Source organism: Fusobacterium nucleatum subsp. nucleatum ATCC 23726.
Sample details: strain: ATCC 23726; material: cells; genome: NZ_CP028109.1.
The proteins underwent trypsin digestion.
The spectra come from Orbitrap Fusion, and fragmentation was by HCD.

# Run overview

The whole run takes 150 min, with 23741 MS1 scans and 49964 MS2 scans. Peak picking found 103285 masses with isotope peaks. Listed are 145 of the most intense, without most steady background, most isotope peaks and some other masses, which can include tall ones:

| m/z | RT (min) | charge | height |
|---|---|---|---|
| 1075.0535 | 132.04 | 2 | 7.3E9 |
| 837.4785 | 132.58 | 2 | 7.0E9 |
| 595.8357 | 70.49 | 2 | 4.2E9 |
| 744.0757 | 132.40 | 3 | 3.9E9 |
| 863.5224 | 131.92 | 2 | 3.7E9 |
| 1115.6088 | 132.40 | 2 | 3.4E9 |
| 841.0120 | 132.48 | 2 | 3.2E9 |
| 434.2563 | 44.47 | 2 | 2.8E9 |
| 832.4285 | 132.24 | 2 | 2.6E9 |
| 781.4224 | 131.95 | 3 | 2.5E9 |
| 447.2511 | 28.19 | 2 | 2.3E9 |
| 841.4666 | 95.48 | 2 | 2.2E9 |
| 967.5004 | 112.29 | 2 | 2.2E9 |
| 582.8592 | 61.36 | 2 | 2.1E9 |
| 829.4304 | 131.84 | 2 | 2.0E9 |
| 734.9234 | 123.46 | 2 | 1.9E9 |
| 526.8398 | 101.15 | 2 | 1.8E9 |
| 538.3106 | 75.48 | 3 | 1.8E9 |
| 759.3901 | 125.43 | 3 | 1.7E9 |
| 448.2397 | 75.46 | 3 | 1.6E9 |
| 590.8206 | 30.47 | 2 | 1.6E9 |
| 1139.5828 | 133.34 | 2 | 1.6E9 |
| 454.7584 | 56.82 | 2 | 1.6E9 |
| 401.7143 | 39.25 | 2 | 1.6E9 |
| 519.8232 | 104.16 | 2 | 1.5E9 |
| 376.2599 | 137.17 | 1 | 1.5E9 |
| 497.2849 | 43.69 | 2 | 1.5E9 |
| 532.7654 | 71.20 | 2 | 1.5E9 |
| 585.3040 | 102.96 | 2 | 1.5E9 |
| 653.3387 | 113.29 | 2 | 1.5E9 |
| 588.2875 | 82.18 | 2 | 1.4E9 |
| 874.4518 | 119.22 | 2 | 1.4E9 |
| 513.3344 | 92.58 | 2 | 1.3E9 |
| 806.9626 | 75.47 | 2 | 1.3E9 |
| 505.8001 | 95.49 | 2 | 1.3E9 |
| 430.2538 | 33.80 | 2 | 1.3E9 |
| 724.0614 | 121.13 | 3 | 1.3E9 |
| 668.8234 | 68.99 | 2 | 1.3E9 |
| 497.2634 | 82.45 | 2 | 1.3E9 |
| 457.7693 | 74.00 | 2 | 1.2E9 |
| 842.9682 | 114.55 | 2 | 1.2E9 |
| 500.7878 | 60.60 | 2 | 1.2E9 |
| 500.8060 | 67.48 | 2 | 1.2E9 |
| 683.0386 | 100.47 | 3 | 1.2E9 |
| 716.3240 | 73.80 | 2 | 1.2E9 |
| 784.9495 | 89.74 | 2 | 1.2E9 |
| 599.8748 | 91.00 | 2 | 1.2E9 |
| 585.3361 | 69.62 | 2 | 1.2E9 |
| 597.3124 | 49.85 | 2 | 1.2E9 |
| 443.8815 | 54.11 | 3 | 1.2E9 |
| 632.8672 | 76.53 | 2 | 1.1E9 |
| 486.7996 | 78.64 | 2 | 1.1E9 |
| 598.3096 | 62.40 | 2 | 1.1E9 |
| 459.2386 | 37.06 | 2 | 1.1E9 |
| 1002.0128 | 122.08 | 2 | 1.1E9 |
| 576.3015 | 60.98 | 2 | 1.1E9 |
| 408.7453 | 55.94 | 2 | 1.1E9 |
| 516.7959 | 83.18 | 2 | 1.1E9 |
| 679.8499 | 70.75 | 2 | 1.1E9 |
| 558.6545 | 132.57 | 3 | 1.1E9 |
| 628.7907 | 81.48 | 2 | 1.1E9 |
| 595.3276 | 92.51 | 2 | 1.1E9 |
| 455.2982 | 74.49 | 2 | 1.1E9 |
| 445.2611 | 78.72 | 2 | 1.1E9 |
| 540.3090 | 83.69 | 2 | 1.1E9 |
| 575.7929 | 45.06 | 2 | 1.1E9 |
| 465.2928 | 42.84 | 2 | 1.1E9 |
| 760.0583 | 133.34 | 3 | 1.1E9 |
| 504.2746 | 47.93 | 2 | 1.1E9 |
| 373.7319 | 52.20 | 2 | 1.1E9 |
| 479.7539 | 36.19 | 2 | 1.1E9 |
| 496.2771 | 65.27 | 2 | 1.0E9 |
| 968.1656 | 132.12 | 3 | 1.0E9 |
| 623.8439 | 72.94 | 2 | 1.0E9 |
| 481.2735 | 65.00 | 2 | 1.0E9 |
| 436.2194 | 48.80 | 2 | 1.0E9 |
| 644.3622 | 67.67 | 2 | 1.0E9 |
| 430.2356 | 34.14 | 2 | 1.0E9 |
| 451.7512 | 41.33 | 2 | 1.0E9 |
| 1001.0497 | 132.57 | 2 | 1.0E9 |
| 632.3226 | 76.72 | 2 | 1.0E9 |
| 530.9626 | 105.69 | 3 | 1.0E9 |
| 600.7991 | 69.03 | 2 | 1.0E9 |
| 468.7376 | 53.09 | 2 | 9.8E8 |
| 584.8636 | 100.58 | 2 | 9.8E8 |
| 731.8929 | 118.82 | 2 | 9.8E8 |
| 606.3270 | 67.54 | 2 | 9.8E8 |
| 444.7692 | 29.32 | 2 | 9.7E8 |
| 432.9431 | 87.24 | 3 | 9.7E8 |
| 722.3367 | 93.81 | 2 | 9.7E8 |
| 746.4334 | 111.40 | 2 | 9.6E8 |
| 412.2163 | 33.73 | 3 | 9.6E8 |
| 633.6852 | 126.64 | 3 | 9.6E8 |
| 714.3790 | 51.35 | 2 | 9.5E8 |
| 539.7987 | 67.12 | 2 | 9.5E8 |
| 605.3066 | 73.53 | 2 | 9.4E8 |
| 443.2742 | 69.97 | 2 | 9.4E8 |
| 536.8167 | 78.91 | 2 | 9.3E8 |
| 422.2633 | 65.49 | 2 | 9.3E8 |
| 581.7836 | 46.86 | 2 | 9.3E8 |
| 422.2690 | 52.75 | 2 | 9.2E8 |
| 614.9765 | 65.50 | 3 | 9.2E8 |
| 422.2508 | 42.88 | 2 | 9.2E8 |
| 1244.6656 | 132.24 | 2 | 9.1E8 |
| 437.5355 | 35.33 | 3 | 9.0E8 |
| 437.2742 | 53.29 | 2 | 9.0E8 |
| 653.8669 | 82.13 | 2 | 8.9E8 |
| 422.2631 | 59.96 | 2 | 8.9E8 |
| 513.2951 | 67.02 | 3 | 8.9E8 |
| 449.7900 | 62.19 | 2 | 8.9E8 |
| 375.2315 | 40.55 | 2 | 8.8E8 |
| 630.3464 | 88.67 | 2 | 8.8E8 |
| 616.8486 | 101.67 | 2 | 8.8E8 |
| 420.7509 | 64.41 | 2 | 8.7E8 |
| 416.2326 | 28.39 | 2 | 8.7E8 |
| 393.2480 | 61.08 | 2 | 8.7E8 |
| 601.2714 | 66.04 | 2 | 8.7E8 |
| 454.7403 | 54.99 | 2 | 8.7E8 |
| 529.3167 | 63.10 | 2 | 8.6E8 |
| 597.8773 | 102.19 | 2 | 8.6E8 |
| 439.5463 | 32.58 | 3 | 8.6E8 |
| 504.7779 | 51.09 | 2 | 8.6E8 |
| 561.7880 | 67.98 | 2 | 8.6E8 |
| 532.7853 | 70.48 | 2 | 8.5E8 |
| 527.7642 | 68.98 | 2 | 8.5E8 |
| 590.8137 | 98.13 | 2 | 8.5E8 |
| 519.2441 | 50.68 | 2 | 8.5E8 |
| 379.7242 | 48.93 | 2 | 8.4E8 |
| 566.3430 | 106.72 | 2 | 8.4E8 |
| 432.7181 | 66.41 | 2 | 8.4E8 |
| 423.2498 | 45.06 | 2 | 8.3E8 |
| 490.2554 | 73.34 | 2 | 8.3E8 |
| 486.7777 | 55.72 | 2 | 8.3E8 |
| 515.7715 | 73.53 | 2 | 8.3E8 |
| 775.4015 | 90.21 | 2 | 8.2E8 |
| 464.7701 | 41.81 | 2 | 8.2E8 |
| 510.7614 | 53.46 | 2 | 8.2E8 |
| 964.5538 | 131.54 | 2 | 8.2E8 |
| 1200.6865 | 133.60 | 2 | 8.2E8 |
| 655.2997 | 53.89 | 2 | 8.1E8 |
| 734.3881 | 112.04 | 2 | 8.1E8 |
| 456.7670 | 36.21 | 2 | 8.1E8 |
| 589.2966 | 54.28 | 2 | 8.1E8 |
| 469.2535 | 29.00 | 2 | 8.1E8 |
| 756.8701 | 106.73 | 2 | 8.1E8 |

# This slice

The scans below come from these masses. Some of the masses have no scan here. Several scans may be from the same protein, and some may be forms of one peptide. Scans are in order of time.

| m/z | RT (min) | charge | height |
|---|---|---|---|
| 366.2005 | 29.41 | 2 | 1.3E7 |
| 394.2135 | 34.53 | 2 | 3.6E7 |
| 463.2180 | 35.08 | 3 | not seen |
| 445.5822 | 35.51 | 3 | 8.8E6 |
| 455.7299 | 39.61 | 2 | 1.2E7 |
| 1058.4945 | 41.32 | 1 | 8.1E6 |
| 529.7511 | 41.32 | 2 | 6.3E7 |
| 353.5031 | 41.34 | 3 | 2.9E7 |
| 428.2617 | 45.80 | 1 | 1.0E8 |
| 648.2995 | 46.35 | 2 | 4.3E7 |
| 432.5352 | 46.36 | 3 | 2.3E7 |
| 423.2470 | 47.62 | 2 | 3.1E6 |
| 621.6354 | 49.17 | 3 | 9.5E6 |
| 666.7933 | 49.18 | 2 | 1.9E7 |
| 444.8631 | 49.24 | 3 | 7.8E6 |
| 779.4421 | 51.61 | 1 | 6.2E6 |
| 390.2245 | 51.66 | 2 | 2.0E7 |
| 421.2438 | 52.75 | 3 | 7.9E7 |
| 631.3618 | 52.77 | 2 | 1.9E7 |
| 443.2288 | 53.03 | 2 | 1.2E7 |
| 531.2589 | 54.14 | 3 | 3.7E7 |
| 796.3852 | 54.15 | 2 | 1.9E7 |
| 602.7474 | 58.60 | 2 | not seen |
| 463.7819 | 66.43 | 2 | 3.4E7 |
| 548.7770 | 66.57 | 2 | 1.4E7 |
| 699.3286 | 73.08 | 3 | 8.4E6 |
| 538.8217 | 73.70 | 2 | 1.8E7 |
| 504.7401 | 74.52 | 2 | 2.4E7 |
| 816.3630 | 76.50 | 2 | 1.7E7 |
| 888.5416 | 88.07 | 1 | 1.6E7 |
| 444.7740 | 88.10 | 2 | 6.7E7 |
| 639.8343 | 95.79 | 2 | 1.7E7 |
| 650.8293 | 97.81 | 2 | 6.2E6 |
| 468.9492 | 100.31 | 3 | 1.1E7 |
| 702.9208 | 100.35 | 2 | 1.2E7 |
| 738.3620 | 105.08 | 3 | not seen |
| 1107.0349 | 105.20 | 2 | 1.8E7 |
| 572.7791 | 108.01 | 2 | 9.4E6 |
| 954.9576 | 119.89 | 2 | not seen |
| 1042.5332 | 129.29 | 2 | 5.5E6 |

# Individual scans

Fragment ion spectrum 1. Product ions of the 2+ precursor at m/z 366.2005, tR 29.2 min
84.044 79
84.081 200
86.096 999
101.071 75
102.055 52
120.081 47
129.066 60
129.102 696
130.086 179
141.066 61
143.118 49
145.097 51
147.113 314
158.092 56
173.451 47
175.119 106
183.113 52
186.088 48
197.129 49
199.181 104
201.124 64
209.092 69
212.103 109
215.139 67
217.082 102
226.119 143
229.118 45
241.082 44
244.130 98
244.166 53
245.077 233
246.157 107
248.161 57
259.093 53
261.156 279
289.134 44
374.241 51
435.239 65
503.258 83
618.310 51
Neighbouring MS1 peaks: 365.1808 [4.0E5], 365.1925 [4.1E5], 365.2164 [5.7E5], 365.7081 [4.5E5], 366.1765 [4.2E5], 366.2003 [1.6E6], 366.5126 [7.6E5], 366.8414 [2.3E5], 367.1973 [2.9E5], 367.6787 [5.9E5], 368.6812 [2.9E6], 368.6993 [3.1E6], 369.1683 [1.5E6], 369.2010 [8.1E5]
Ions assigned: nothing assigned
Match: unassigned

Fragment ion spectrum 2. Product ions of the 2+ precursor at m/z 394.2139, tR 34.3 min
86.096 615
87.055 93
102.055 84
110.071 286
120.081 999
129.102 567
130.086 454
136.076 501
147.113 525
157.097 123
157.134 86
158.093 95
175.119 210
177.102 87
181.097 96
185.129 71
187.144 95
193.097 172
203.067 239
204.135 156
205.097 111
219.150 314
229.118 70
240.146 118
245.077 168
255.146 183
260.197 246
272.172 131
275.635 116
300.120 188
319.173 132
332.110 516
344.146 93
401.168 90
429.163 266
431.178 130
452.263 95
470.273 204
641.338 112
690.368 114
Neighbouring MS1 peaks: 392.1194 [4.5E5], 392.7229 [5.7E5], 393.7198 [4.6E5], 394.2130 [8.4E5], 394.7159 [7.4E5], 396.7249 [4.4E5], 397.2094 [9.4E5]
Ions assigned: 147.11 [y_1 +K] | 260.20 [y_2 +L] | 690.37 [y_6] | 300.12 [b_3 +PSD] | 429.16 [b_4 +E] | 129.10 [y_1-H2O] | 130.09 [y_1-NH3] | 157.10 [a_2] | 401.17 [a_4] | 332.11 [internal-SDE] | 344.15 [internal-DEV] | 431.18 [internal-SDEV] | 86.10 [imm L/I] | 102.06 [imm E]
Match: PSDEVLK
Probability correct: 98%

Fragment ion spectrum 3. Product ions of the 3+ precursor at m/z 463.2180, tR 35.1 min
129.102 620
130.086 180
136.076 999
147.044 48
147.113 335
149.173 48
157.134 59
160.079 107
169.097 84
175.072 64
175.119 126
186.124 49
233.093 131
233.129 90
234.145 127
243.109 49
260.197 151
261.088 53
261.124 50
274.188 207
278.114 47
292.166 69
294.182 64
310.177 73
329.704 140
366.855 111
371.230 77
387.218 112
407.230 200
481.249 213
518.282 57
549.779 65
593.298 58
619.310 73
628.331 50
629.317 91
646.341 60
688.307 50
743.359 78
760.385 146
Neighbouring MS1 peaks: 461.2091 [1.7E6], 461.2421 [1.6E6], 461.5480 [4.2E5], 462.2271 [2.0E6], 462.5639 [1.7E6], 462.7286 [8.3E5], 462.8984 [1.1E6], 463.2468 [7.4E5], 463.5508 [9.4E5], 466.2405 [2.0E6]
Ions assigned: 175.12 [y_1 +R] | 274.19 [y_2 +V] | 329.70 [y_5^2+ +RVE] | 387.22 [y_6^2+ +N[+0.9840]] | 481.25 [y_8^2+ +GM] | 549.78 [y_9^2+ +H] | 366.86 [y_9^3+] | 593.30 [y_10^2+ +S] | 175.07 [a_2]
Match: DSSHGMN[+0.9840]RVEVR
Probability correct: 98%

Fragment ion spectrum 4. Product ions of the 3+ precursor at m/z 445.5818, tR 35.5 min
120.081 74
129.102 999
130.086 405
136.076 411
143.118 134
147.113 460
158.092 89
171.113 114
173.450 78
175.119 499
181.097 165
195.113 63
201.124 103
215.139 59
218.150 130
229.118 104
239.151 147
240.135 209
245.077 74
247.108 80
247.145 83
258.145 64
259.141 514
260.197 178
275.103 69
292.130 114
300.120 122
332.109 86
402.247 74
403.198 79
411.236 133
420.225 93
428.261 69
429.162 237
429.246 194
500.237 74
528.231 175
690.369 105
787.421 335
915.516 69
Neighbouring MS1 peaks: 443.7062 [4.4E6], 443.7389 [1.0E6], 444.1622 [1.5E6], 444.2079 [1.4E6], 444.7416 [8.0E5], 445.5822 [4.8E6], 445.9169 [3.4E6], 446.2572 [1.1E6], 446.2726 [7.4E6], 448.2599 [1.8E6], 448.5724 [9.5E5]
Relative to scan 2, the neutral mass is about 547.31 Da heavier. Shared peaks include scan 2's y_1, y_2 and y_6.
Ions assigned: 147.11 [y_1 +K] | 260.20 [y_2 +L] | 690.37 [y_6] | 787.42 [y_7 +P] | 915.52 [y_8 +K] | 420.23 [b_3 +KYQ] | 129.10 [y_1-H2O] | 130.09 [y_1-NH3] | 403.20 [b_3-NH3] | 300.12 [internal-PSD] | 332.11 [internal-SDE] | 429.16 [internal-PSDE] | 528.23 [internal-PSDEV] | 136.08 [imm Y]
Match: KYQKPSDEVLK
Probability correct: 98%

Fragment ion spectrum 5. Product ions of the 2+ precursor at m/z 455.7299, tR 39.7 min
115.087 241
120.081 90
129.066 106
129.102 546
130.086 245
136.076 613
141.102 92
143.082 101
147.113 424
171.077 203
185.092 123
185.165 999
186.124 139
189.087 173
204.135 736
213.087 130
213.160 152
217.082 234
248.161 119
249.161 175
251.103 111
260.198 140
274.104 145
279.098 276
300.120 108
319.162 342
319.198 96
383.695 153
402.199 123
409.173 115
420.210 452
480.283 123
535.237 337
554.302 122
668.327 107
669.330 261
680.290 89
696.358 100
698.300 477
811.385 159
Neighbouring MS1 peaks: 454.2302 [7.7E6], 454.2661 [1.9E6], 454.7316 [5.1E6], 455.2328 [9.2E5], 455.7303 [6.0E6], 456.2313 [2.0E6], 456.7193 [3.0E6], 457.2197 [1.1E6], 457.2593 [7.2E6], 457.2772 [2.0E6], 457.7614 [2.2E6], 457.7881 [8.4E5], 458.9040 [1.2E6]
Ions assigned: 147.11 [y_1 +K] | 204.14 [y_2 +G] | 319.16 [y_3 +D] | 420.21 [y_4 +T] | 535.24 [y_5 +D] | 698.30 [y_6 +Y] | 811.39 [y_7 +L] | 213.16 [b_2 +VL] | 129.10 [y_1-H2O] | 130.09 [y_1-NH3] | 186.12 [y_2-H2O] | 402.20 [y_4-H2O] | 680.29 [y_6-H2O] | 185.17 [a_2] | 189.09 [internal-DT-CO] | 217.08 [internal-DT] | 251.10 [internal-YD-CO] | 274.10 [internal-TDG] | 279.10 [internal-YD] | 136.08 [imm Y]
Match: VLYDTDGK
Probability correct: 99%

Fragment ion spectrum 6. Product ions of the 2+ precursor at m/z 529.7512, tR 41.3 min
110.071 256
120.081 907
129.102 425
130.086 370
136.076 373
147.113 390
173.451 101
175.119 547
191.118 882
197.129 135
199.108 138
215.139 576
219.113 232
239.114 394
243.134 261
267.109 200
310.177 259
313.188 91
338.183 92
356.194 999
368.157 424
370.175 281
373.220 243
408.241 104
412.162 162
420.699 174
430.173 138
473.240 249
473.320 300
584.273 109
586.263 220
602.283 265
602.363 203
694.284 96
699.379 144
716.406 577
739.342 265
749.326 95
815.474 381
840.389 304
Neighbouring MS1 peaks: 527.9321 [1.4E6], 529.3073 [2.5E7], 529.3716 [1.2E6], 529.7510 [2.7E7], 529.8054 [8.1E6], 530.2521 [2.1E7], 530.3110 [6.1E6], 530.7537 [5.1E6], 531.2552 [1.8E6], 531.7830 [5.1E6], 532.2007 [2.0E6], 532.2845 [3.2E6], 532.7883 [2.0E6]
Ions assigned: 147.11 [y_1 +K] | 310.18 [y_2 +Y] | 473.24 [y_3 +Y] | 602.28 [y_4 +E] | 739.34 [y_5 +H] | 370.18 [y_5^2+] | 840.39 [y_6 +T] | 420.70 [y_6^2+] | 219.11 [b_2 +AF] | 586.26 [b_5 +THE] | 749.33 [b_6 +Y] | 129.10 [y_1-H2O] | 130.09 [y_1-NH3] | 584.27 [y_4-H2O] | 191.12 [a_2] | 239.11 [internal-TH] | 267.11 [internal-HE] | 368.16 [internal-THE] | 412.16 [internal-HEY-H2O] | 430.17 [internal-HEY] | 110.07 [imm H] | 120.08 [imm F] | 136.08 [imm Y]
Match: AFTHEYYK
Probability correct: 99%
Probable co-eluting peptide: ELVNEGLKR (2+, m/z 529.30): 175.12 [y_1] | 243.13 [b_2] | 473.32 [y_4] | 602.36 [y_5] | 716.41 [y_6] | 815.47 [y_7]

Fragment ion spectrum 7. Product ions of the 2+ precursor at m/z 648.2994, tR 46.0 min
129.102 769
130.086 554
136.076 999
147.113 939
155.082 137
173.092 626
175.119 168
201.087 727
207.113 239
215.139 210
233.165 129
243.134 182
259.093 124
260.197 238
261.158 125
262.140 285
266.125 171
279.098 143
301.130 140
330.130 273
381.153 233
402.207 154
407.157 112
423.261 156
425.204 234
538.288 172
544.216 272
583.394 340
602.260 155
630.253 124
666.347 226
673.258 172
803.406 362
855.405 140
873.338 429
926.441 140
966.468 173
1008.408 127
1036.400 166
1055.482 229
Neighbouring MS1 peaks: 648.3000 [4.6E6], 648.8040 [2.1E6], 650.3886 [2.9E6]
Ions assigned: 147.11 [y_1 +K] | 260.20 [y_2 +L] | 423.26 [y_3 +Y] | 538.29 [y_4 +D] | 666.35 [y_5 +Q] | 803.41 [y_6 +H] | 402.21 [y_6^2+] | 966.47 [y_7 +Y] | 201.09 [b_2 +AE] | 330.13 [b_3 +E] | 630.25 [b_5 +YH] | 873.34 [b_7 +QD] | 1036.40 [b_8 +Y] | 129.10 [y_1-H2O] | 130.09 [y_1-NH3] | 173.09 [a_2] | 602.26 [a_5] | 1008.41 [a_8] | 259.09 [internal-EE] | 266.13 [internal-HQ] | 279.10 [internal-DY] | 301.13 [internal-YH] | 381.15 [internal-HQD] | 407.16 [internal-QDY] | 544.22 [internal-YHQD] | 136.08 [imm Y]
Match: AEEYHQDYLK
Probability correct: 99%

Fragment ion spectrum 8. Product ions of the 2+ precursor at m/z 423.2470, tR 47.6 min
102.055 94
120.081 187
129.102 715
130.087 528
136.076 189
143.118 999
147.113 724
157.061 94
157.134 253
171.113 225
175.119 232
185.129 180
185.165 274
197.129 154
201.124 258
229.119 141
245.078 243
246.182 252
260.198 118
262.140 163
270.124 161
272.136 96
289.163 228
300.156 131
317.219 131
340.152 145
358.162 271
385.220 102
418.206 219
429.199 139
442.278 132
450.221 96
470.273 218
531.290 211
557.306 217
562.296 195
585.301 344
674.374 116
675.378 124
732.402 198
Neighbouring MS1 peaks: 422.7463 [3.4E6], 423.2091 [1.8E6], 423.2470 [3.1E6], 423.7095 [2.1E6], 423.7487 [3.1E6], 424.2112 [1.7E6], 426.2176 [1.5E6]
Ions assigned: 175.12 [y_1 +R] | 562.30 [y_5] | 675.38 [y_6 +L] | 732.40 [y_7 +G] | 171.11 [b_2 +LG] | 143.12 [a_2]
Match: LGLSSNVR
Probability correct: 85%

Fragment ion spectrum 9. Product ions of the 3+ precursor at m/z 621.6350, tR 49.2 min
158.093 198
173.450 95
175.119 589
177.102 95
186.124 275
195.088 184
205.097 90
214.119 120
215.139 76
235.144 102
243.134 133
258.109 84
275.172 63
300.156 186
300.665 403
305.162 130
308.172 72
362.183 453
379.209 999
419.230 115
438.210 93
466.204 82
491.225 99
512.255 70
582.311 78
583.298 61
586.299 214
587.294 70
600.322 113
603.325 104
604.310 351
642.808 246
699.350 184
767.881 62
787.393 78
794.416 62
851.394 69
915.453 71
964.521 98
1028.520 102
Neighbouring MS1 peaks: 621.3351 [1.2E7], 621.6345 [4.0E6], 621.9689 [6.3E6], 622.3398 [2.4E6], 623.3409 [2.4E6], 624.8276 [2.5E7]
Ions assigned: 175.12 [y_1 +R] | 600.32 [y_5] | 300.67 [y_5^2+] | 642.81 [y_11^2+] | 699.35 [y_12^2+ +L] | 767.88 [y_13^2+ +H] | 258.11 [b_3 +AGE] | 466.20 [b_5 +AH] | 158.09 [y_1-NH3] | 582.31 [y_5-H2O] | 583.30 [y_5-NH3] | 438.21 [a_5] | 308.17 [internal-HLG] | 379.21 [internal-AHLG]
Match: AGEAHLGHVFEDGPRDR
Probability correct: 90%

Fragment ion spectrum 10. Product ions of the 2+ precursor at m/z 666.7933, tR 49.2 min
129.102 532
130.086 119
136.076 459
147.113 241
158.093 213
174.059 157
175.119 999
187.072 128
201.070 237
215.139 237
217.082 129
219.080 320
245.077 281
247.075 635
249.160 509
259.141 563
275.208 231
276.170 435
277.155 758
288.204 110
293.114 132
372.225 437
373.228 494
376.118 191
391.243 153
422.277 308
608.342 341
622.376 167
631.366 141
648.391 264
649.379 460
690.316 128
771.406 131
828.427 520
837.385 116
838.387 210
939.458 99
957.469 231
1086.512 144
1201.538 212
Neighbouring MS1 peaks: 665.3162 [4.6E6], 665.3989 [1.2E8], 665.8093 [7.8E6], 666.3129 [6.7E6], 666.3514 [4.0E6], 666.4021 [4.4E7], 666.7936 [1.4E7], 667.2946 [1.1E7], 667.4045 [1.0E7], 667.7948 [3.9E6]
Ions assigned: 147.11 [y_1 +K] | 275.21 [y_2 +K] | 422.28 [y_3 +F] | 608.34 [y_5 +GE] | 771.41 [y_6 +Y] | 828.43 [y_7 +G] | 957.47 [y_8 +E] | 1086.51 [y_9 +E] | 1201.54 [y_10 +D] | 247.08 [b_2 +MD] | 376.12 [b_3 +E] | 129.10 [y_1-H2O] | 130.09 [y_1-NH3] | 939.46 [y_8-H2O] | 219.08 [a_2] | 136.08 [imm Y]
Match: MDEEGYGEFKK
Probability correct: 99%

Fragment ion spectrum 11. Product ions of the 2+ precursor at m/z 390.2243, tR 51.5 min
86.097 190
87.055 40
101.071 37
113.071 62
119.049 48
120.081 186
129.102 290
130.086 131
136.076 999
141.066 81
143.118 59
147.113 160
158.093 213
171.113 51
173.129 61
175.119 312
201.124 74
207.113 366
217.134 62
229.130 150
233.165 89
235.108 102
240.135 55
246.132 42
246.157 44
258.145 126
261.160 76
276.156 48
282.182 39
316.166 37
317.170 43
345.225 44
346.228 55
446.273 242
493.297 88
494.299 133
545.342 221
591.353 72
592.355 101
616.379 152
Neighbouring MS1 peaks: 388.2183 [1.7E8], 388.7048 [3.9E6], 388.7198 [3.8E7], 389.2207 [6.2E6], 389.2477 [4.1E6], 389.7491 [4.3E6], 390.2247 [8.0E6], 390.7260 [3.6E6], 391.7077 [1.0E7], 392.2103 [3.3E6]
Ions assigned: 175.12 [y_1 +R] | 246.16 [y_2 +A] | 446.27 [y_4 +SI] | 545.34 [y_5 +V] | 616.38 [y_6 +A] | 235.11 [b_2 +YA] | 158.09 [y_1-NH3] | 229.13 [y_2-NH3] | 316.17 [b_3-H2O] | 207.11 [a_2] | 143.12 [internal-AV-CO] | 171.11 [internal-AV] | 173.13 [internal-SI-CO] | 201.12 [internal-SI] | 240.14 [internal-AVS-H2O] | 258.15 [internal-AVS] | 86.10 [imm L/I] | 136.08 [imm Y]
Match: YAVSIAR
Probability correct: 99%

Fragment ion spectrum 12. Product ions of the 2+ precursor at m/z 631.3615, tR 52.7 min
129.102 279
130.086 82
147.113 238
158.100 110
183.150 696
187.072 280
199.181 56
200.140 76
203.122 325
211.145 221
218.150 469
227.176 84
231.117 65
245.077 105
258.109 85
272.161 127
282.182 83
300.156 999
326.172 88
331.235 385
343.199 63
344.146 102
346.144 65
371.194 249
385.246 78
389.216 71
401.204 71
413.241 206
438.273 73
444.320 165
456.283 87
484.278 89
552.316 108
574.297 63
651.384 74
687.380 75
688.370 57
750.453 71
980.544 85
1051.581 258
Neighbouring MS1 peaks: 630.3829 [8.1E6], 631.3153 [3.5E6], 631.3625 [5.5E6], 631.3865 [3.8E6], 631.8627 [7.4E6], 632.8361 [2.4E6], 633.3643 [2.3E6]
Ions assigned: 147.11 [y_1 +K] | 438.27 [y_3 +YK] | 552.32 [y_4 +N] | 651.38 [y_5 +V] | 750.45 [y_6 +V] | 980.54 [y_8 +TE] | 1051.58 [y_9 +A] | 211.15 [b_2 +PI] | 282.18 [b_3 +A] | 129.10 [y_1-H2O] | 130.09 [y_1-NH3] | 183.15 [a_2] | 401.20 [internal-ATEV]
Match: PIATEVVNYKK
Probability correct: 99%

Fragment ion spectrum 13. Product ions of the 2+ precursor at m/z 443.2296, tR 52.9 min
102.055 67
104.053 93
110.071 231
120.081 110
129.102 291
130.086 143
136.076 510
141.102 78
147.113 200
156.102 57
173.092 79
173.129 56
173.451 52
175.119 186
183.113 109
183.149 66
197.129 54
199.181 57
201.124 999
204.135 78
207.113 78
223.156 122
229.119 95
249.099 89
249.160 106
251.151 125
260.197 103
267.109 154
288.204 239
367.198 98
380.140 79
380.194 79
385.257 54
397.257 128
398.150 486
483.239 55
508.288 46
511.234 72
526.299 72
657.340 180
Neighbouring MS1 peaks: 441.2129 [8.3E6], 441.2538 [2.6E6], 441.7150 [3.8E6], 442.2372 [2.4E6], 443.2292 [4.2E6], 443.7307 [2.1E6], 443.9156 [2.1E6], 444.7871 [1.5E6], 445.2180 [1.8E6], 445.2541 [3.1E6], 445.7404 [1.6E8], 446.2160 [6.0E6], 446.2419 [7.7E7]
Ions assigned: 147.11 [y_1 +K] | 260.20 [y_2 +I] | 397.26 [y_3 +H] | 526.30 [y_4 +E] | 657.34 [y_5 +M] | 229.12 [b_2 +DL] | 129.10 [y_1-H2O] | 130.09 [y_1-NH3] | 508.29 [y_4-H2O] | 201.12 [a_2] | 380.14 [internal-MEH-H2O] | 380.19 [internal-EHI] | 398.15 [internal-MEH] | 511.23 [internal-LMEH] | 102.06 [imm E] | 104.05 [imm M] | 110.07 [imm H]
Match: DLMEHIK
Probability correct: 95%

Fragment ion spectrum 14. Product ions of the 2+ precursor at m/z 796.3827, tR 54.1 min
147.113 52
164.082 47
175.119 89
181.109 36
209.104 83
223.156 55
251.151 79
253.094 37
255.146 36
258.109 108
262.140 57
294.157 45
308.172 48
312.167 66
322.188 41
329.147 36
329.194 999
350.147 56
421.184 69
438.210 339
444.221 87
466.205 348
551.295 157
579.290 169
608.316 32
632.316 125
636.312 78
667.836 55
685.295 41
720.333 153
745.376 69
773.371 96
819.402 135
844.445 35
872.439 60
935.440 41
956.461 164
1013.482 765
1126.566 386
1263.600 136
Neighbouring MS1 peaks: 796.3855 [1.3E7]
Against scan 9, the neutral mass is about 271.13 Da lighter. Shared peaks include that scan's b_3, b_5 and y_1. Shifted by that mass, divided by the ion's charge: that scan's y_5 to 329.19 (y_3 here), y_13^2+ to 632.32 (y_11^2+ here).
Ions assigned: 175.12 [y_1 +R] | 329.19 [y_3 +GP] | 444.22 [y_4 +D] | 720.33 [y_6 +FE] | 819.40 [y_7 +V] | 956.46 [y_8 +H] | 1013.48 [y_9 +G] | 1126.57 [y_10 +L] | 632.32 [y_11^2+ +H] | 667.84 [y_12^2+ +A] | 258.11 [b_3 +AGE] | 329.15 [b_4 +A] | 466.21 [b_5 +H] | 579.29 [b_6 +L] | 636.31 [b_7 +G] | 773.37 [b_8 +H] | 872.44 [b_9 +V] | 255.15 [y_2-NH3] | 312.17 [y_3-NH3] | 438.21 [a_5] | 551.30 [a_6] | 608.32 [a_7] | 745.38 [a_8] | 844.45 [a_9] | 181.11 [internal-AH-CO] | 209.10 [internal-AH] | 223.16 [internal-HL-CO] | 251.15 [internal-HL] | 294.16 [internal-GHV] | 308.17 [internal-HLG] | 322.19 [internal-AHL]
Match: AGEAHLGHVFEDGPR
Probability correct: 99%

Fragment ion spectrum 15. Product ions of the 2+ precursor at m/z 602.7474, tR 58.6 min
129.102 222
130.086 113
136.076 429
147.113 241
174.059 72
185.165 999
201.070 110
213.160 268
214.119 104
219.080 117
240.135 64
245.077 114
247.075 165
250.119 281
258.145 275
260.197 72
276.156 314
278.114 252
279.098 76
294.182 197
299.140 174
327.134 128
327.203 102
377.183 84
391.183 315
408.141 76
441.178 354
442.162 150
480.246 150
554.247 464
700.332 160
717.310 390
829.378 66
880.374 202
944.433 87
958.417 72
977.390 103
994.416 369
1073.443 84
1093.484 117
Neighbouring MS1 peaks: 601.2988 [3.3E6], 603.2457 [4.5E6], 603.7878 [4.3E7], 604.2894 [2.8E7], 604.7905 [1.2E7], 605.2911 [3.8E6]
Relative to scan 10, this peptide measures about 128.09 Da lighter. Recurring here: scan 10's b_2 and y_1. Moved by the same mass: that scan's y_3 to 294.18 (y_2 here), y_5 to 480.25 (y_4 here), y_7 to 700.33 (y_6 here), y_8 to 829.38 (y_7 here), y_9 to 958.42 (y_8 here).
Ions assigned: 147.11 [y_1 +K] | 294.18 [y_2 +F] | 480.25 [y_4 +GE] | 700.33 [y_6 +GY] | 829.38 [y_7 +E] | 958.42 [y_8 +E] | 1073.44 [y_9 +D] | 247.08 [b_2 +MD] | 129.10 [y_1-H2O] | 130.09 [y_1-NH3] | 219.08 [a_2] | 278.11 [internal-GYG] | 136.08 [imm Y]
Match: MDEEGYGEFK
Probability correct: 99%

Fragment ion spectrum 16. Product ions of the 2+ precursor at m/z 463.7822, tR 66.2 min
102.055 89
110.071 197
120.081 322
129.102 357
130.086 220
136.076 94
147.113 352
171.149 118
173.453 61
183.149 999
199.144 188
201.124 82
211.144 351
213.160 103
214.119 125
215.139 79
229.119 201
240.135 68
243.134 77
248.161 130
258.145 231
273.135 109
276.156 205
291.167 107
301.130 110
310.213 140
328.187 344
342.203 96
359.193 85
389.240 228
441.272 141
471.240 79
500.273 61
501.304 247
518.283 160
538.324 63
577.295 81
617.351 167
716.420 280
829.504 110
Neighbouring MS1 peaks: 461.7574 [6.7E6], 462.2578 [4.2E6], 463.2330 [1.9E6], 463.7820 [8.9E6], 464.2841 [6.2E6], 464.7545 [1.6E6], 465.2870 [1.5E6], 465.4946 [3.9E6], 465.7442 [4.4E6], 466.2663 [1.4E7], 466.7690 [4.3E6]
Ions assigned: 147.11 [y_1 +K] | 276.16 [y_2 +E] | 389.24 [y_3 +I] | 518.28 [y_4 +E] | 617.35 [y_5 +V] | 716.42 [y_6 +V] | 829.50 [y_7 +I] | 211.14 [b_2 +PI] | 310.21 [b_3 +V] | 538.32 [b_5 +VE] | 129.10 [y_1-H2O] | 130.09 [y_1-NH3] | 258.15 [y_2-H2O] | 500.27 [y_4-H2O] | 183.15 [a_2] | 171.15 [internal-VV-CO] | 199.14 [internal-VV] | 201.12 [internal-VE-CO] | 213.16 [internal-IV] | 215.14 [internal-EI-CO] | 229.12 [internal-VE] | 243.13 [internal-EI] | 328.19 [internal-VVE] | 342.20 [internal-VEI] | 441.27 [internal-IVVE] | 102.06 [imm E]
Match: PIVVEIEK
Probability correct: 99%

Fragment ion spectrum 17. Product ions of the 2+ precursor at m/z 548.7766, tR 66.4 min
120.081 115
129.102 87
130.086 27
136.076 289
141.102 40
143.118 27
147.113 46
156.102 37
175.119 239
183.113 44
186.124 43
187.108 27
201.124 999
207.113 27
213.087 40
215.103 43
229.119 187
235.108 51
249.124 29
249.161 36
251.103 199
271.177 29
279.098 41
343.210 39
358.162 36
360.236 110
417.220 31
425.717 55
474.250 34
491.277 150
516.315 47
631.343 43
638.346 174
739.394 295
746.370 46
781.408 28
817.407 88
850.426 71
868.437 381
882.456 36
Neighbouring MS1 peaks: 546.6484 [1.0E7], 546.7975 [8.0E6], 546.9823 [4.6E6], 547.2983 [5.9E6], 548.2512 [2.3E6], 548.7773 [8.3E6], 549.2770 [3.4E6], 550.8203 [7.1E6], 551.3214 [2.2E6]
Ions assigned: 175.12 [y_1 +R] | 360.24 [y_3 +GK] | 491.28 [y_4 +M] | 638.35 [y_5 +F] | 739.39 [y_6 +T] | 868.44 [y_7 +E] | 229.12 [b_2 +DI] | 358.16 [b_3 +E] | 343.21 [y_3-NH3] | 474.25 [y_4-NH3] | 850.43 [y_7-H2O] | 425.72 [y_7-H2O^2+] | 201.12 [a_2] | 186.12 [internal-GK] | 249.12 [internal-TF] | 120.08 [imm F]
Match: DIETFMGKR
Probability correct: 99%

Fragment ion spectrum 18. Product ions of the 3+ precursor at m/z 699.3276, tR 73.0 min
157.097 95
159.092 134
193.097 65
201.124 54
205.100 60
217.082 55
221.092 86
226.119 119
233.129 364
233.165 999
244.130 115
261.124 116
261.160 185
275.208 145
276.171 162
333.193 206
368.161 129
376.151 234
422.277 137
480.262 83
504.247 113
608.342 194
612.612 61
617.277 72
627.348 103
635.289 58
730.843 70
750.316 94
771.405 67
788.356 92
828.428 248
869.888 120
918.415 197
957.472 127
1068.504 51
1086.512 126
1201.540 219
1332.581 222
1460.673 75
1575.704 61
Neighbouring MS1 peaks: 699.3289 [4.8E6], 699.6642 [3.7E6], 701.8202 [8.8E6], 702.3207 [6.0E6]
Against scan 10, this peptide measures about 763.39 Da heavier. Recurring here: scan 10's y_2, y_3, y_5, y_6, y_7, y_8, y_9 and y_10.
Ions assigned: 275.21 [y_2 +KK] | 422.28 [y_3 +F] | 608.34 [y_5 +GE] | 771.41 [y_6 +Y] | 828.43 [y_7 +G] | 957.47 [y_8 +E] | 1086.51 [y_9 +E] | 1201.54 [y_10 +D] | 1332.58 [y_11 +M] | 1460.67 [y_12 +K] | 730.84 [y_12^2+] | 1575.70 [y_13 +D] | 788.36 [y_13^2+] | 869.89 [y_14^2+ +Y] | 918.42 [y_15^2+ +P] | 612.61 [y_15^3+] | 261.16 [b_2 +FI] | 1068.50 [y_9-H2O] | 233.17 [a_2] | 193.10 [internal-GY-CO] | 221.09 [internal-GY] | 233.13 [internal-PY-CO] | 244.13 [internal-DK] | 261.12 [internal-PY] | 276.17 [internal-FK] | 376.15 [internal-PYD] | 504.25 [internal-PYDK] | 635.29 [internal-PYDKM] | 750.32 [internal-PYDKMD]
Match: FIPYDKMDEEGYGEFKK
Probability correct: 99%

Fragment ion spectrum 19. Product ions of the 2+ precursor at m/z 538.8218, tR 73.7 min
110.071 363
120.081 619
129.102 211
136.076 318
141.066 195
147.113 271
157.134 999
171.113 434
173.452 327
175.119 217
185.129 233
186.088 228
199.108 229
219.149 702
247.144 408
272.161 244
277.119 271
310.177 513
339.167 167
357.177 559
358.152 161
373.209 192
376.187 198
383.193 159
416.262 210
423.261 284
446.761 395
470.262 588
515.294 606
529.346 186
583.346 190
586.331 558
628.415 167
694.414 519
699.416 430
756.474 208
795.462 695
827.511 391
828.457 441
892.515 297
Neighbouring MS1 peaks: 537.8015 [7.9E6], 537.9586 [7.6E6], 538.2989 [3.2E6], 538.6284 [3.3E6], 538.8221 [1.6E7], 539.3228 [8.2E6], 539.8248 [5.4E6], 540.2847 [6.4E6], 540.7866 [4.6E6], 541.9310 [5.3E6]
Ions assigned: 147.11 [y_1 +K] | 310.18 [y_2 +Y] | 423.26 [y_3 +I] | 694.41 [y_6 +SAI] | 795.46 [y_7 +T] | 892.52 [y_8 +P] | 446.76 [y_8^2+] | 185.13 [b_2 +AL] | 470.26 [b_5 +PTS] | 129.10 [y_1-H2O] | 157.13 [a_2] | 272.16 [internal-SAI] | 357.18 [internal-PTSA] | 373.21 [internal-TSAI] | 583.35 [internal-PTSAII] | 136.08 [imm Y]
Match: ALPTSAIIYK
Probability correct: 99%
Probable co-eluting peptide: VFEIAPSVGR (2+, m/z 537.80): 175.12 [y_1] | 247.14 [b_2] | 376.19 [b_3] | 515.29 [y_5] | 586.33 [y_6] | 699.42 [y_7] | 828.46 [y_8]

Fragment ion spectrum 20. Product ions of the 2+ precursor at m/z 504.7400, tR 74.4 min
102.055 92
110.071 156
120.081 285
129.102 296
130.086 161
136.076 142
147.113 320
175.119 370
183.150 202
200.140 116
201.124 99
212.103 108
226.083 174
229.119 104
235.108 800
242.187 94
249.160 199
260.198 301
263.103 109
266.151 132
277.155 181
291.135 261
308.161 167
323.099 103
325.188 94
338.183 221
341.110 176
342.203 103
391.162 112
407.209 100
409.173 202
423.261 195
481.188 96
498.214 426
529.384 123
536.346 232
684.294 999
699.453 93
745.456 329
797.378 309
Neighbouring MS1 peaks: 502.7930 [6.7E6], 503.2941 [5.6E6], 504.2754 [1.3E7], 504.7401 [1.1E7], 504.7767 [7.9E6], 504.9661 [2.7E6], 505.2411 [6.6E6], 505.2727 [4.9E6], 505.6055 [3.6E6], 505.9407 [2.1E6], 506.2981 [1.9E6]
Ions assigned: 175.12 [y_1 +R] | 338.18 [y_2 +Y] | 498.21 [y_3 +C[+57.0215]] | 684.29 [y_4 +W] | 797.38 [y_5 +I] | 212.10 [b_2 +NP] | 325.19 [b_3 +I] | 481.19 [y_3-NH3] | 308.16 [b_3-NH3] | 136.08 [imm Y]
Match: NPIWC[+57.0215]YR
Probability correct: 99%

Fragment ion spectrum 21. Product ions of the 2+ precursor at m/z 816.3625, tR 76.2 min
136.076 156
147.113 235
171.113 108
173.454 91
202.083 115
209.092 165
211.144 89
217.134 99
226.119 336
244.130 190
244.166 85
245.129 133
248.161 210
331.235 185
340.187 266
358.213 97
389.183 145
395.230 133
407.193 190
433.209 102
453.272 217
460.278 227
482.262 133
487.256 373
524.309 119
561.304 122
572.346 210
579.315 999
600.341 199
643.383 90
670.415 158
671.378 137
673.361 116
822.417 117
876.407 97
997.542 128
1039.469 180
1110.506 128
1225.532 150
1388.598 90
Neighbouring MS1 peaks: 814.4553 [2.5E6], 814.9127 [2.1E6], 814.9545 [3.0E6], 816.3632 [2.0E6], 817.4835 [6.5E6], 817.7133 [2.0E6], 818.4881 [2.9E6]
Ions assigned: 147.11 [y_1 +K] | 248.16 [y_2 +T] | 395.23 [y_3 +F] | 482.26 [y_4 +S] | 579.32 [y_5 +P] | 822.42 [y_7 +GW] | 1039.47 [y_9 +GC[+57.0215]] | 1110.51 [y_10 +A] | 1225.53 [y_11 +D] | 1388.60 [y_12 +Y] | 244.13 [b_2 +DK] | 407.19 [b_3 +Y] | 561.30 [y_5-H2O] | 226.12 [b_2-H2O] | 389.18 [b_3-H2O] | 433.21 [internal-PSFT] | 136.08 [imm Y]
Match: DKYDAGC[+57.0215]GWPSFTK
Probability correct: 99%

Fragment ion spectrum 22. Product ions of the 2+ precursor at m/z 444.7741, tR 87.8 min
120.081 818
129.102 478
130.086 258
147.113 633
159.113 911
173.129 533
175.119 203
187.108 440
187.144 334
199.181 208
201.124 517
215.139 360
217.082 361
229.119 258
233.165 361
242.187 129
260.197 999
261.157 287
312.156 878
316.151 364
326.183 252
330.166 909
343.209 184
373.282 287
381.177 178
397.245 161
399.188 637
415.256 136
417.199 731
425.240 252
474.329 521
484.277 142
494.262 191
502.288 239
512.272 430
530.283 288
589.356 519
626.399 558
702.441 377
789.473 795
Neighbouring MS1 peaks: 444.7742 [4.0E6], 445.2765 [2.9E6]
Ions assigned: 147.11 [y_1 +K] | 260.20 [y_2 +L] | 373.28 [y_3 +L] | 474.33 [y_4 +T] | 589.36 [y_5 +D] | 702.44 [y_6 +L] | 789.47 [y_7 +S] | 187.11 [b_2 +VS] | 129.10 [y_1-H2O] | 130.09 [y_1-NH3] | 242.19 [y_2-H2O] | 343.21 [y_6-NH3^2+] | 159.11 [a_2] | 312.16 [internal-LDT-H2O] | 316.15 [internal-SLD] | 330.17 [internal-LDT] | 417.20 [internal-SLDT]
Match: VSLDTLLK
Probability correct: 99%

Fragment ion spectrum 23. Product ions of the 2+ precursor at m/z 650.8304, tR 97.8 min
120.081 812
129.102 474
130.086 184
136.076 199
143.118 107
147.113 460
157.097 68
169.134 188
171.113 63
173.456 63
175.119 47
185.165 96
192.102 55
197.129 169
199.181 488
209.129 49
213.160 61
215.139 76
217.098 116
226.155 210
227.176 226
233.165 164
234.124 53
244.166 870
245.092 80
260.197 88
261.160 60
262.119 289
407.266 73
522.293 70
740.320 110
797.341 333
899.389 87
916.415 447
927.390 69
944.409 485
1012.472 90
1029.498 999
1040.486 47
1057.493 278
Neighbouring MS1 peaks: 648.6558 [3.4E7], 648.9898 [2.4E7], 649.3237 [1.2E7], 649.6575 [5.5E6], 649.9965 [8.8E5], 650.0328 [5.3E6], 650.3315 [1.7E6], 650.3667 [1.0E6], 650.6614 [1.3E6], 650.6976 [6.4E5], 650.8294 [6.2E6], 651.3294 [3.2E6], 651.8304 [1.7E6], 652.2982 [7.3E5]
Ions assigned: 147.11 [y_1 +K] | 244.17 [y_2 +P] | 740.32 [b_5] | 797.34 [b_6 +G] | 944.41 [b_7 +F] | 1057.49 [b_8 +L] | 129.10 [y_1-H2O] | 130.09 [y_1-NH3] | 226.16 [y_2-H2O] | 927.39 [b_7-NH3] | 916.42 [a_7] | 1029.50 [a_8] | 233.17 [internal-FL-CO] | 261.16 [internal-FL] | 120.08 [imm F]
Match: RFC[+57.0215]FEGFLPK
Probability correct: 99%

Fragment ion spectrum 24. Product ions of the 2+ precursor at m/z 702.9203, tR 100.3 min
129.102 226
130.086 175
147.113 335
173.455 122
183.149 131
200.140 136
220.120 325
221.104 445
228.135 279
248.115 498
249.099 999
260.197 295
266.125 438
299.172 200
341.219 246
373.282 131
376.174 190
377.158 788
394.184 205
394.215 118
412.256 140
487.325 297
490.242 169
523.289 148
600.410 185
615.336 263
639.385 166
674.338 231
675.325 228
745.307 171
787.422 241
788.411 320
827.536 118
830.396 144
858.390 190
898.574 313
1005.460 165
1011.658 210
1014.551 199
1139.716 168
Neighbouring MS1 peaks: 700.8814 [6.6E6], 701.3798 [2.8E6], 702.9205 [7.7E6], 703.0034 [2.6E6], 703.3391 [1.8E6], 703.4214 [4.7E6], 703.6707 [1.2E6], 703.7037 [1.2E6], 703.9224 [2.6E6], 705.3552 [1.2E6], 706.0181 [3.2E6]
Ions assigned: 147.11 [y_1 +K] | 260.20 [y_2 +L] | 373.28 [y_3 +L] | 487.33 [y_4 +N] | 600.41 [y_5 +I] | 827.54 [y_7 +NI] | 898.57 [y_8 +A] | 1011.66 [y_9 +I] | 1139.72 [y_10 +Q] | 266.13 [b_2 +QH] | 394.18 [b_3 +Q] | 129.10 [y_1-H2O] | 130.09 [y_1-NH3] | 248.12 [b_2-H2O] | 249.10 [b_2-NH3] | 376.17 [b_3-H2O] | 377.16 [b_3-NH3] | 490.24 [b_4-NH3] | 674.34 [b_6-H2O] | 675.33 [b_6-NH3] | 787.42 [b_7-H2O] | 788.41 [b_7-NH3] | 394.22 [b_7-H2O^2+] | 1014.55 [b_9-H2O] | 200.14 [internal-NI-CO] | 228.14 [internal-NI] | 299.17 [internal-IAN] | 341.22 [internal-NII] | 412.26 [internal-IANI]
Match: QHQIANIINLLK
Probability correct: 99%

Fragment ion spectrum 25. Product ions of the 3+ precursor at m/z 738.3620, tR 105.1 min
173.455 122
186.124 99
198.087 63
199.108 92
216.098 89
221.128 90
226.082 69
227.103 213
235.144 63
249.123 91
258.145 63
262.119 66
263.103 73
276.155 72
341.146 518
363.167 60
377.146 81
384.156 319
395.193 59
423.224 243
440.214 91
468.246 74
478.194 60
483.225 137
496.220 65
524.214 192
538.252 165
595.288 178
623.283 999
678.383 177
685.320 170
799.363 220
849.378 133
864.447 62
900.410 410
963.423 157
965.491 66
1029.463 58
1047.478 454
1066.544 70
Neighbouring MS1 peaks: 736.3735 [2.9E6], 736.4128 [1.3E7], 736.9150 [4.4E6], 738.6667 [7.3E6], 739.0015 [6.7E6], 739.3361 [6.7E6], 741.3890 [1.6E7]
Ions assigned: 468.25 [y_4] | 678.38 [y_6 +PL] | 864.45 [y_8 +GE] | 965.49 [y_9 +T] | 1066.54 [y_10 +T] | 226.08 [b_2-NH3]
Match: NQEDGIYVDITTGEPLFSSK
Probability correct: 90%

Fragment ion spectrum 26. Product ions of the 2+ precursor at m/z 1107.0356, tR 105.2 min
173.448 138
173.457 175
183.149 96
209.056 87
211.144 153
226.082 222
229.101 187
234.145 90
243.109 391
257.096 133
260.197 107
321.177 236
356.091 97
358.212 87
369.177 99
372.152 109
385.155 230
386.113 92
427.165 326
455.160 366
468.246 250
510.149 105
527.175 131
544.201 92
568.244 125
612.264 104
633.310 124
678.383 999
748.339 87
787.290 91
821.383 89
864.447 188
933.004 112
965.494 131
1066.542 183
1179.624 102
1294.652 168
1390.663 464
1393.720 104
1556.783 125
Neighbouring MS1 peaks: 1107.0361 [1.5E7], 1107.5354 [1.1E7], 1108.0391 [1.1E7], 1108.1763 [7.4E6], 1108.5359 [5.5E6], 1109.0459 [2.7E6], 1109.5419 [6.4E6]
Same neutral mass as scan 25, in a different charge state and at about the same time. The peaks in common include scan 25's y_4, y_6, y_8, y_9 and y_10.
Ions assigned: 234.15 [y_2 +SK] | 321.18 [y_3 +S] | 468.25 [y_4 +F] | 678.38 [y_6 +PL] | 864.45 [y_8 +GE] | 965.49 [y_9 +T] | 1066.54 [y_10 +T] | 1179.62 [y_11 +I] | 1294.65 [y_12 +D] | 1393.72 [y_13 +V] | 1556.78 [y_14 +Y] | 243.11 [b_2 +NQ] | 372.15 [b_3 +E] | 544.20 [b_5 +DG] | 226.08 [b_2-NH3] | 527.18 [b_5-NH3] | 183.15 [internal-PL-CO] | 211.14 [internal-PL] | 358.21 [internal-PLF]
Match: NQEDGIYVDITTGEPLFSSK
Probability correct: 99%

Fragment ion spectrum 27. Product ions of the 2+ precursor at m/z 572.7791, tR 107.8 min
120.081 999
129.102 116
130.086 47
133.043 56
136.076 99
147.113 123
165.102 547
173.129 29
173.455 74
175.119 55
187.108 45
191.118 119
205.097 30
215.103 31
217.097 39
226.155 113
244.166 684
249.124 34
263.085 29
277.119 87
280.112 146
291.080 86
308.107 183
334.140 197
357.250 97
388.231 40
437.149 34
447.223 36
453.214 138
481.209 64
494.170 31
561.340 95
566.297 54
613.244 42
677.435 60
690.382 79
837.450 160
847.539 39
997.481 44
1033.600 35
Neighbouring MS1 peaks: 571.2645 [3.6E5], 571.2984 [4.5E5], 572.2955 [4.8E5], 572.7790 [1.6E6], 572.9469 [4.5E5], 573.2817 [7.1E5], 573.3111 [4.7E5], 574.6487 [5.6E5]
Ions assigned: 147.11 [y_1 +K] | 244.17 [y_2 +P] | 357.25 [y_3 +L] | 561.34 [y_5 +GF] | 690.38 [y_6 +E] | 837.45 [y_7 +F] | 997.48 [y_8 +C[+57.0215]] | 308.11 [b_2 +FC[+57.0215]] | 129.10 [y_1-H2O] | 130.09 [y_1-NH3] | 226.16 [y_2-H2O] | 280.11 [a_2] | 205.10 [internal-GF] | 249.12 [internal-FE-CO] | 277.12 [internal-FE] | 334.14 [internal-FEG] | 437.15 [internal-C[+57.0215]FE] | 447.22 [internal-EGFL] | 481.21 [internal-FEGF] | 494.17 [internal-C[+57.0215]FEG] | 120.08 [imm F] | 133.04 [imm C(cam)]
Match: FC[+57.0215]FEGFLPK
Probability correct: 99%

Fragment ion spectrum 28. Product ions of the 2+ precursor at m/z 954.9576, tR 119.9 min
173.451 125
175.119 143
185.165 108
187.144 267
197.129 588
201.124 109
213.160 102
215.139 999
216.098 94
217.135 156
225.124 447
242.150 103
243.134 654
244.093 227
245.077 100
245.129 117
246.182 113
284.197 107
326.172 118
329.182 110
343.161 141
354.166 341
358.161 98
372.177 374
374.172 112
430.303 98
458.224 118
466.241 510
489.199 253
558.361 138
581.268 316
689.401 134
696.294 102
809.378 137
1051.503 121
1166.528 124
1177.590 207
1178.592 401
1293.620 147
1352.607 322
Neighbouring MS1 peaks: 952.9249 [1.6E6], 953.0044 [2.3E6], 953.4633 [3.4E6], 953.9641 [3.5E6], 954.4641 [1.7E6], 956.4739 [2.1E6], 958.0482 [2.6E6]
Ions assigned: 175.12 [y_1 +R] | 466.24 [y_4 +GFS] | 581.27 [y_5 +N[+0.9840]] | 696.29 [y_6 +D] | 809.38 [y_7 +I] | 1051.50 [y_9 +EI] | 1166.53 [y_10 +D] | 1352.61 [y_11 +W] | 215.14 [b_2 +TI] | 329.18 [b_3 +N] | 458.22 [b_4 +E] | 197.13 [b_2-H2O] | 187.14 [a_2] | 216.10 [internal-NE-CO] | 225.12 [internal-EI-H2O] | 243.13 [internal-EI] | 244.09 [internal-NE] | 245.08 [internal-DE] | 343.16 [internal-NEV] | 358.16 [internal-DEI]
Match: TINEVWDEIIDN[+0.9840]GFSR
Probability correct: 99%

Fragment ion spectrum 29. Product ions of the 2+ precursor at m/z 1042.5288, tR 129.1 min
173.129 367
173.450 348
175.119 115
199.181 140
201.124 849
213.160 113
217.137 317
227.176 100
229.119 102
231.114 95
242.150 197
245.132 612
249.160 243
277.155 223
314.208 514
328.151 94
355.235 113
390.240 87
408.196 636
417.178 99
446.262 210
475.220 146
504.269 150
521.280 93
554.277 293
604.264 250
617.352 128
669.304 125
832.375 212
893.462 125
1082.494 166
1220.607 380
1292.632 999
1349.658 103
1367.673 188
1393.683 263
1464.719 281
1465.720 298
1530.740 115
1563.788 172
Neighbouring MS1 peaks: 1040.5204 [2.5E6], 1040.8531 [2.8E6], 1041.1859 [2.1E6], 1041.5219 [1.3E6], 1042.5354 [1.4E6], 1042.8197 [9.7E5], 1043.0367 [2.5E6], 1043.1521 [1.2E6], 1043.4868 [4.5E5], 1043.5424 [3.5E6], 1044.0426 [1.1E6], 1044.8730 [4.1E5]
Ions assigned: 175.12 [y_1 +R] | 554.28 [y_4 +MTF] | 669.30 [y_5 +D] | 1082.49 [y_9] | 1292.63 [y_11 +PI] | 1393.68 [y_12 +T] | 1464.72 [y_13 +A] | 1563.79 [y_14 +V] | 245.13 [b_2 +ML] | 408.20 [b_3 +Y] | 521.28 [b_4 +I] | 217.14 [a_2] | 213.16 [internal-IV] | 249.16 [internal-LY-CO] | 277.16 [internal-LY] | 390.24 [internal-LYI] | 1465.72 [y_13 isotope]
Match: MLYIVATPIGNLEDMTFR
Probability correct: 99%
Probable co-eluting peptide: TVLIQYFPTEFEIDLEK (2+, m/z 1043.05): 201.12 [b_2] | 314.21 [b_3] | 504.27 [y_4] | 617.35 [y_5] | 893.46 [y_7] | 1220.61 [y_10] | 1367.67 [y_11] | 1530.74 [y_12]

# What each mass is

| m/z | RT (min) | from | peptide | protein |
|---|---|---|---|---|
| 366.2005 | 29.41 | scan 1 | unknown | - |
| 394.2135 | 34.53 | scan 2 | PSDEVLK | msrB |
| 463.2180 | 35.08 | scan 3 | DSSHGMN[+0.9840]RVEVR | msrB |
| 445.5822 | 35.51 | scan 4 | KYQKPSDEVLK | msrB |
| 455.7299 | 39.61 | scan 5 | VLYDTDGK | msrB |
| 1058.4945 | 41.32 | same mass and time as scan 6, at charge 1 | AFTHEYYK | msrB |
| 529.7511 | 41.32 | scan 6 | AFTHEYYK | msrB |
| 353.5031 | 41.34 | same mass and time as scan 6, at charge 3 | AFTHEYYK | msrB |
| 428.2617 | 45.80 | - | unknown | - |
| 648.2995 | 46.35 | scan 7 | AEEYHQDYLK | msrB |
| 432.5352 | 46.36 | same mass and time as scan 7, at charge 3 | AEEYHQDYLK | msrB |
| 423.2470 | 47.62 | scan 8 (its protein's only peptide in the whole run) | LGLSSNVR | SCP-like protein (D5RBG2) (rests on one peptide) |
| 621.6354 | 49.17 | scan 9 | AGEAHLGHVFEDGPRDR | msrB |
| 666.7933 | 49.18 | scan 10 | MDEEGYGEFKK | msrB |
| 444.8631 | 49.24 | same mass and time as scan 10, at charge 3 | MDEEGYGEFKK | msrB |
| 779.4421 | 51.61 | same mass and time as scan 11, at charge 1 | YAVSIAR | Tetratricopeptide repeat protein (D5REW5) |
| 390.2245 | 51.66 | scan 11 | YAVSIAR | Tetratricopeptide repeat protein (D5REW5) |
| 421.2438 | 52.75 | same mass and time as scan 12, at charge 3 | PIATEVVNYKK | msrB |
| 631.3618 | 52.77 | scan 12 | PIATEVVNYKK | msrB |
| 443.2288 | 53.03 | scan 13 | DLMEHIK | HlyC/CorC family transporter (D5RBE0) |
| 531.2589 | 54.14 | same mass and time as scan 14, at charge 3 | AGEAHLGHVFEDGPR | msrB |
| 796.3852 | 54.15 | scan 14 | AGEAHLGHVFEDGPR | msrB |
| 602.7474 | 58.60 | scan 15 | MDEEGYGEFK | msrB |
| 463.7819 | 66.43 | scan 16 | PIVVEIEK | msrB |
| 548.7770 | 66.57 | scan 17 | DIETFMGKR | rsmI |
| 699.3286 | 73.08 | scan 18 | FIPYDKMDEEGYGEFKK | msrB |
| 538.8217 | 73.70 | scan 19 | ALPTSAIIYK | msrB |
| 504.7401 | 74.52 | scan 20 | NPIWC[+57.0215]YR | Tetratricopeptide repeat protein (D5REW5) |
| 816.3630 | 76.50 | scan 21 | DKYDAGC[+57.0215]GWPSFTK | msrB |
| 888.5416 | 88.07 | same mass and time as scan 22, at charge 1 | VSLDTLLK | msrB |
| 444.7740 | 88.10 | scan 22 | VSLDTLLK | msrB |
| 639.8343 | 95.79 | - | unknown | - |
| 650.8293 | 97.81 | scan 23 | RFC[+57.0215]FEGFLPK | rsmI |
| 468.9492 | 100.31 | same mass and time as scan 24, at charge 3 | QHQIANIINLLK | rsmI |
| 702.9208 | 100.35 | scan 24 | QHQIANIINLLK | rsmI |
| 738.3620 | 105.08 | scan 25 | NQEDGIYVDITTGEPLFSSK | msrB |
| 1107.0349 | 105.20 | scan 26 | NQEDGIYVDITTGEPLFSSK | msrB |
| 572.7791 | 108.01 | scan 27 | FC[+57.0215]FEGFLPK | rsmI |
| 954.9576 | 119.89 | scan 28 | TINEVWDEIIDN[+0.9840]GFSR | HlyC/CorC family transporter (D5RBE0) |
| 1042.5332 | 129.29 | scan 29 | MLYIVATPIGNLEDMTFR | rsmI |

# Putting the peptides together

- Scans 2, 3, 4, 5, 6, 7, 9, 10, 12, 14, 15, 16, 18, 19, 21, 22, 25 and 26: 17 peptides of Multifunctional fusion protein (msrB, D5RDT2). These scans cover residues 121-128, 137-146, 245-252, 303-310, 317-326, 349-359, 378-442, 445-461 and 475-491 of its 494 residues.
- Scans 11 and 20: 2 peptides of Tetratricopeptide repeat protein (HMPREF0397_1750, D5REW5). These scans cover residues 79-92 of its 205 residues.
- Scans 13 and 28: 2 peptides of HlyC/CorC family transporter (HMPREF0397_0525, D5RBE0). These scans cover residues 213-228 and 247-253 of its 416 residues.
- Scans 17, 23, 24, 27 and 29: 5 peptides of Ribosomal RNA small subunit methyltransferase I (rsmI, D5RD52). These scans cover residues 1-18, 59-70, 126-135 and 169-177 of its 235 residues.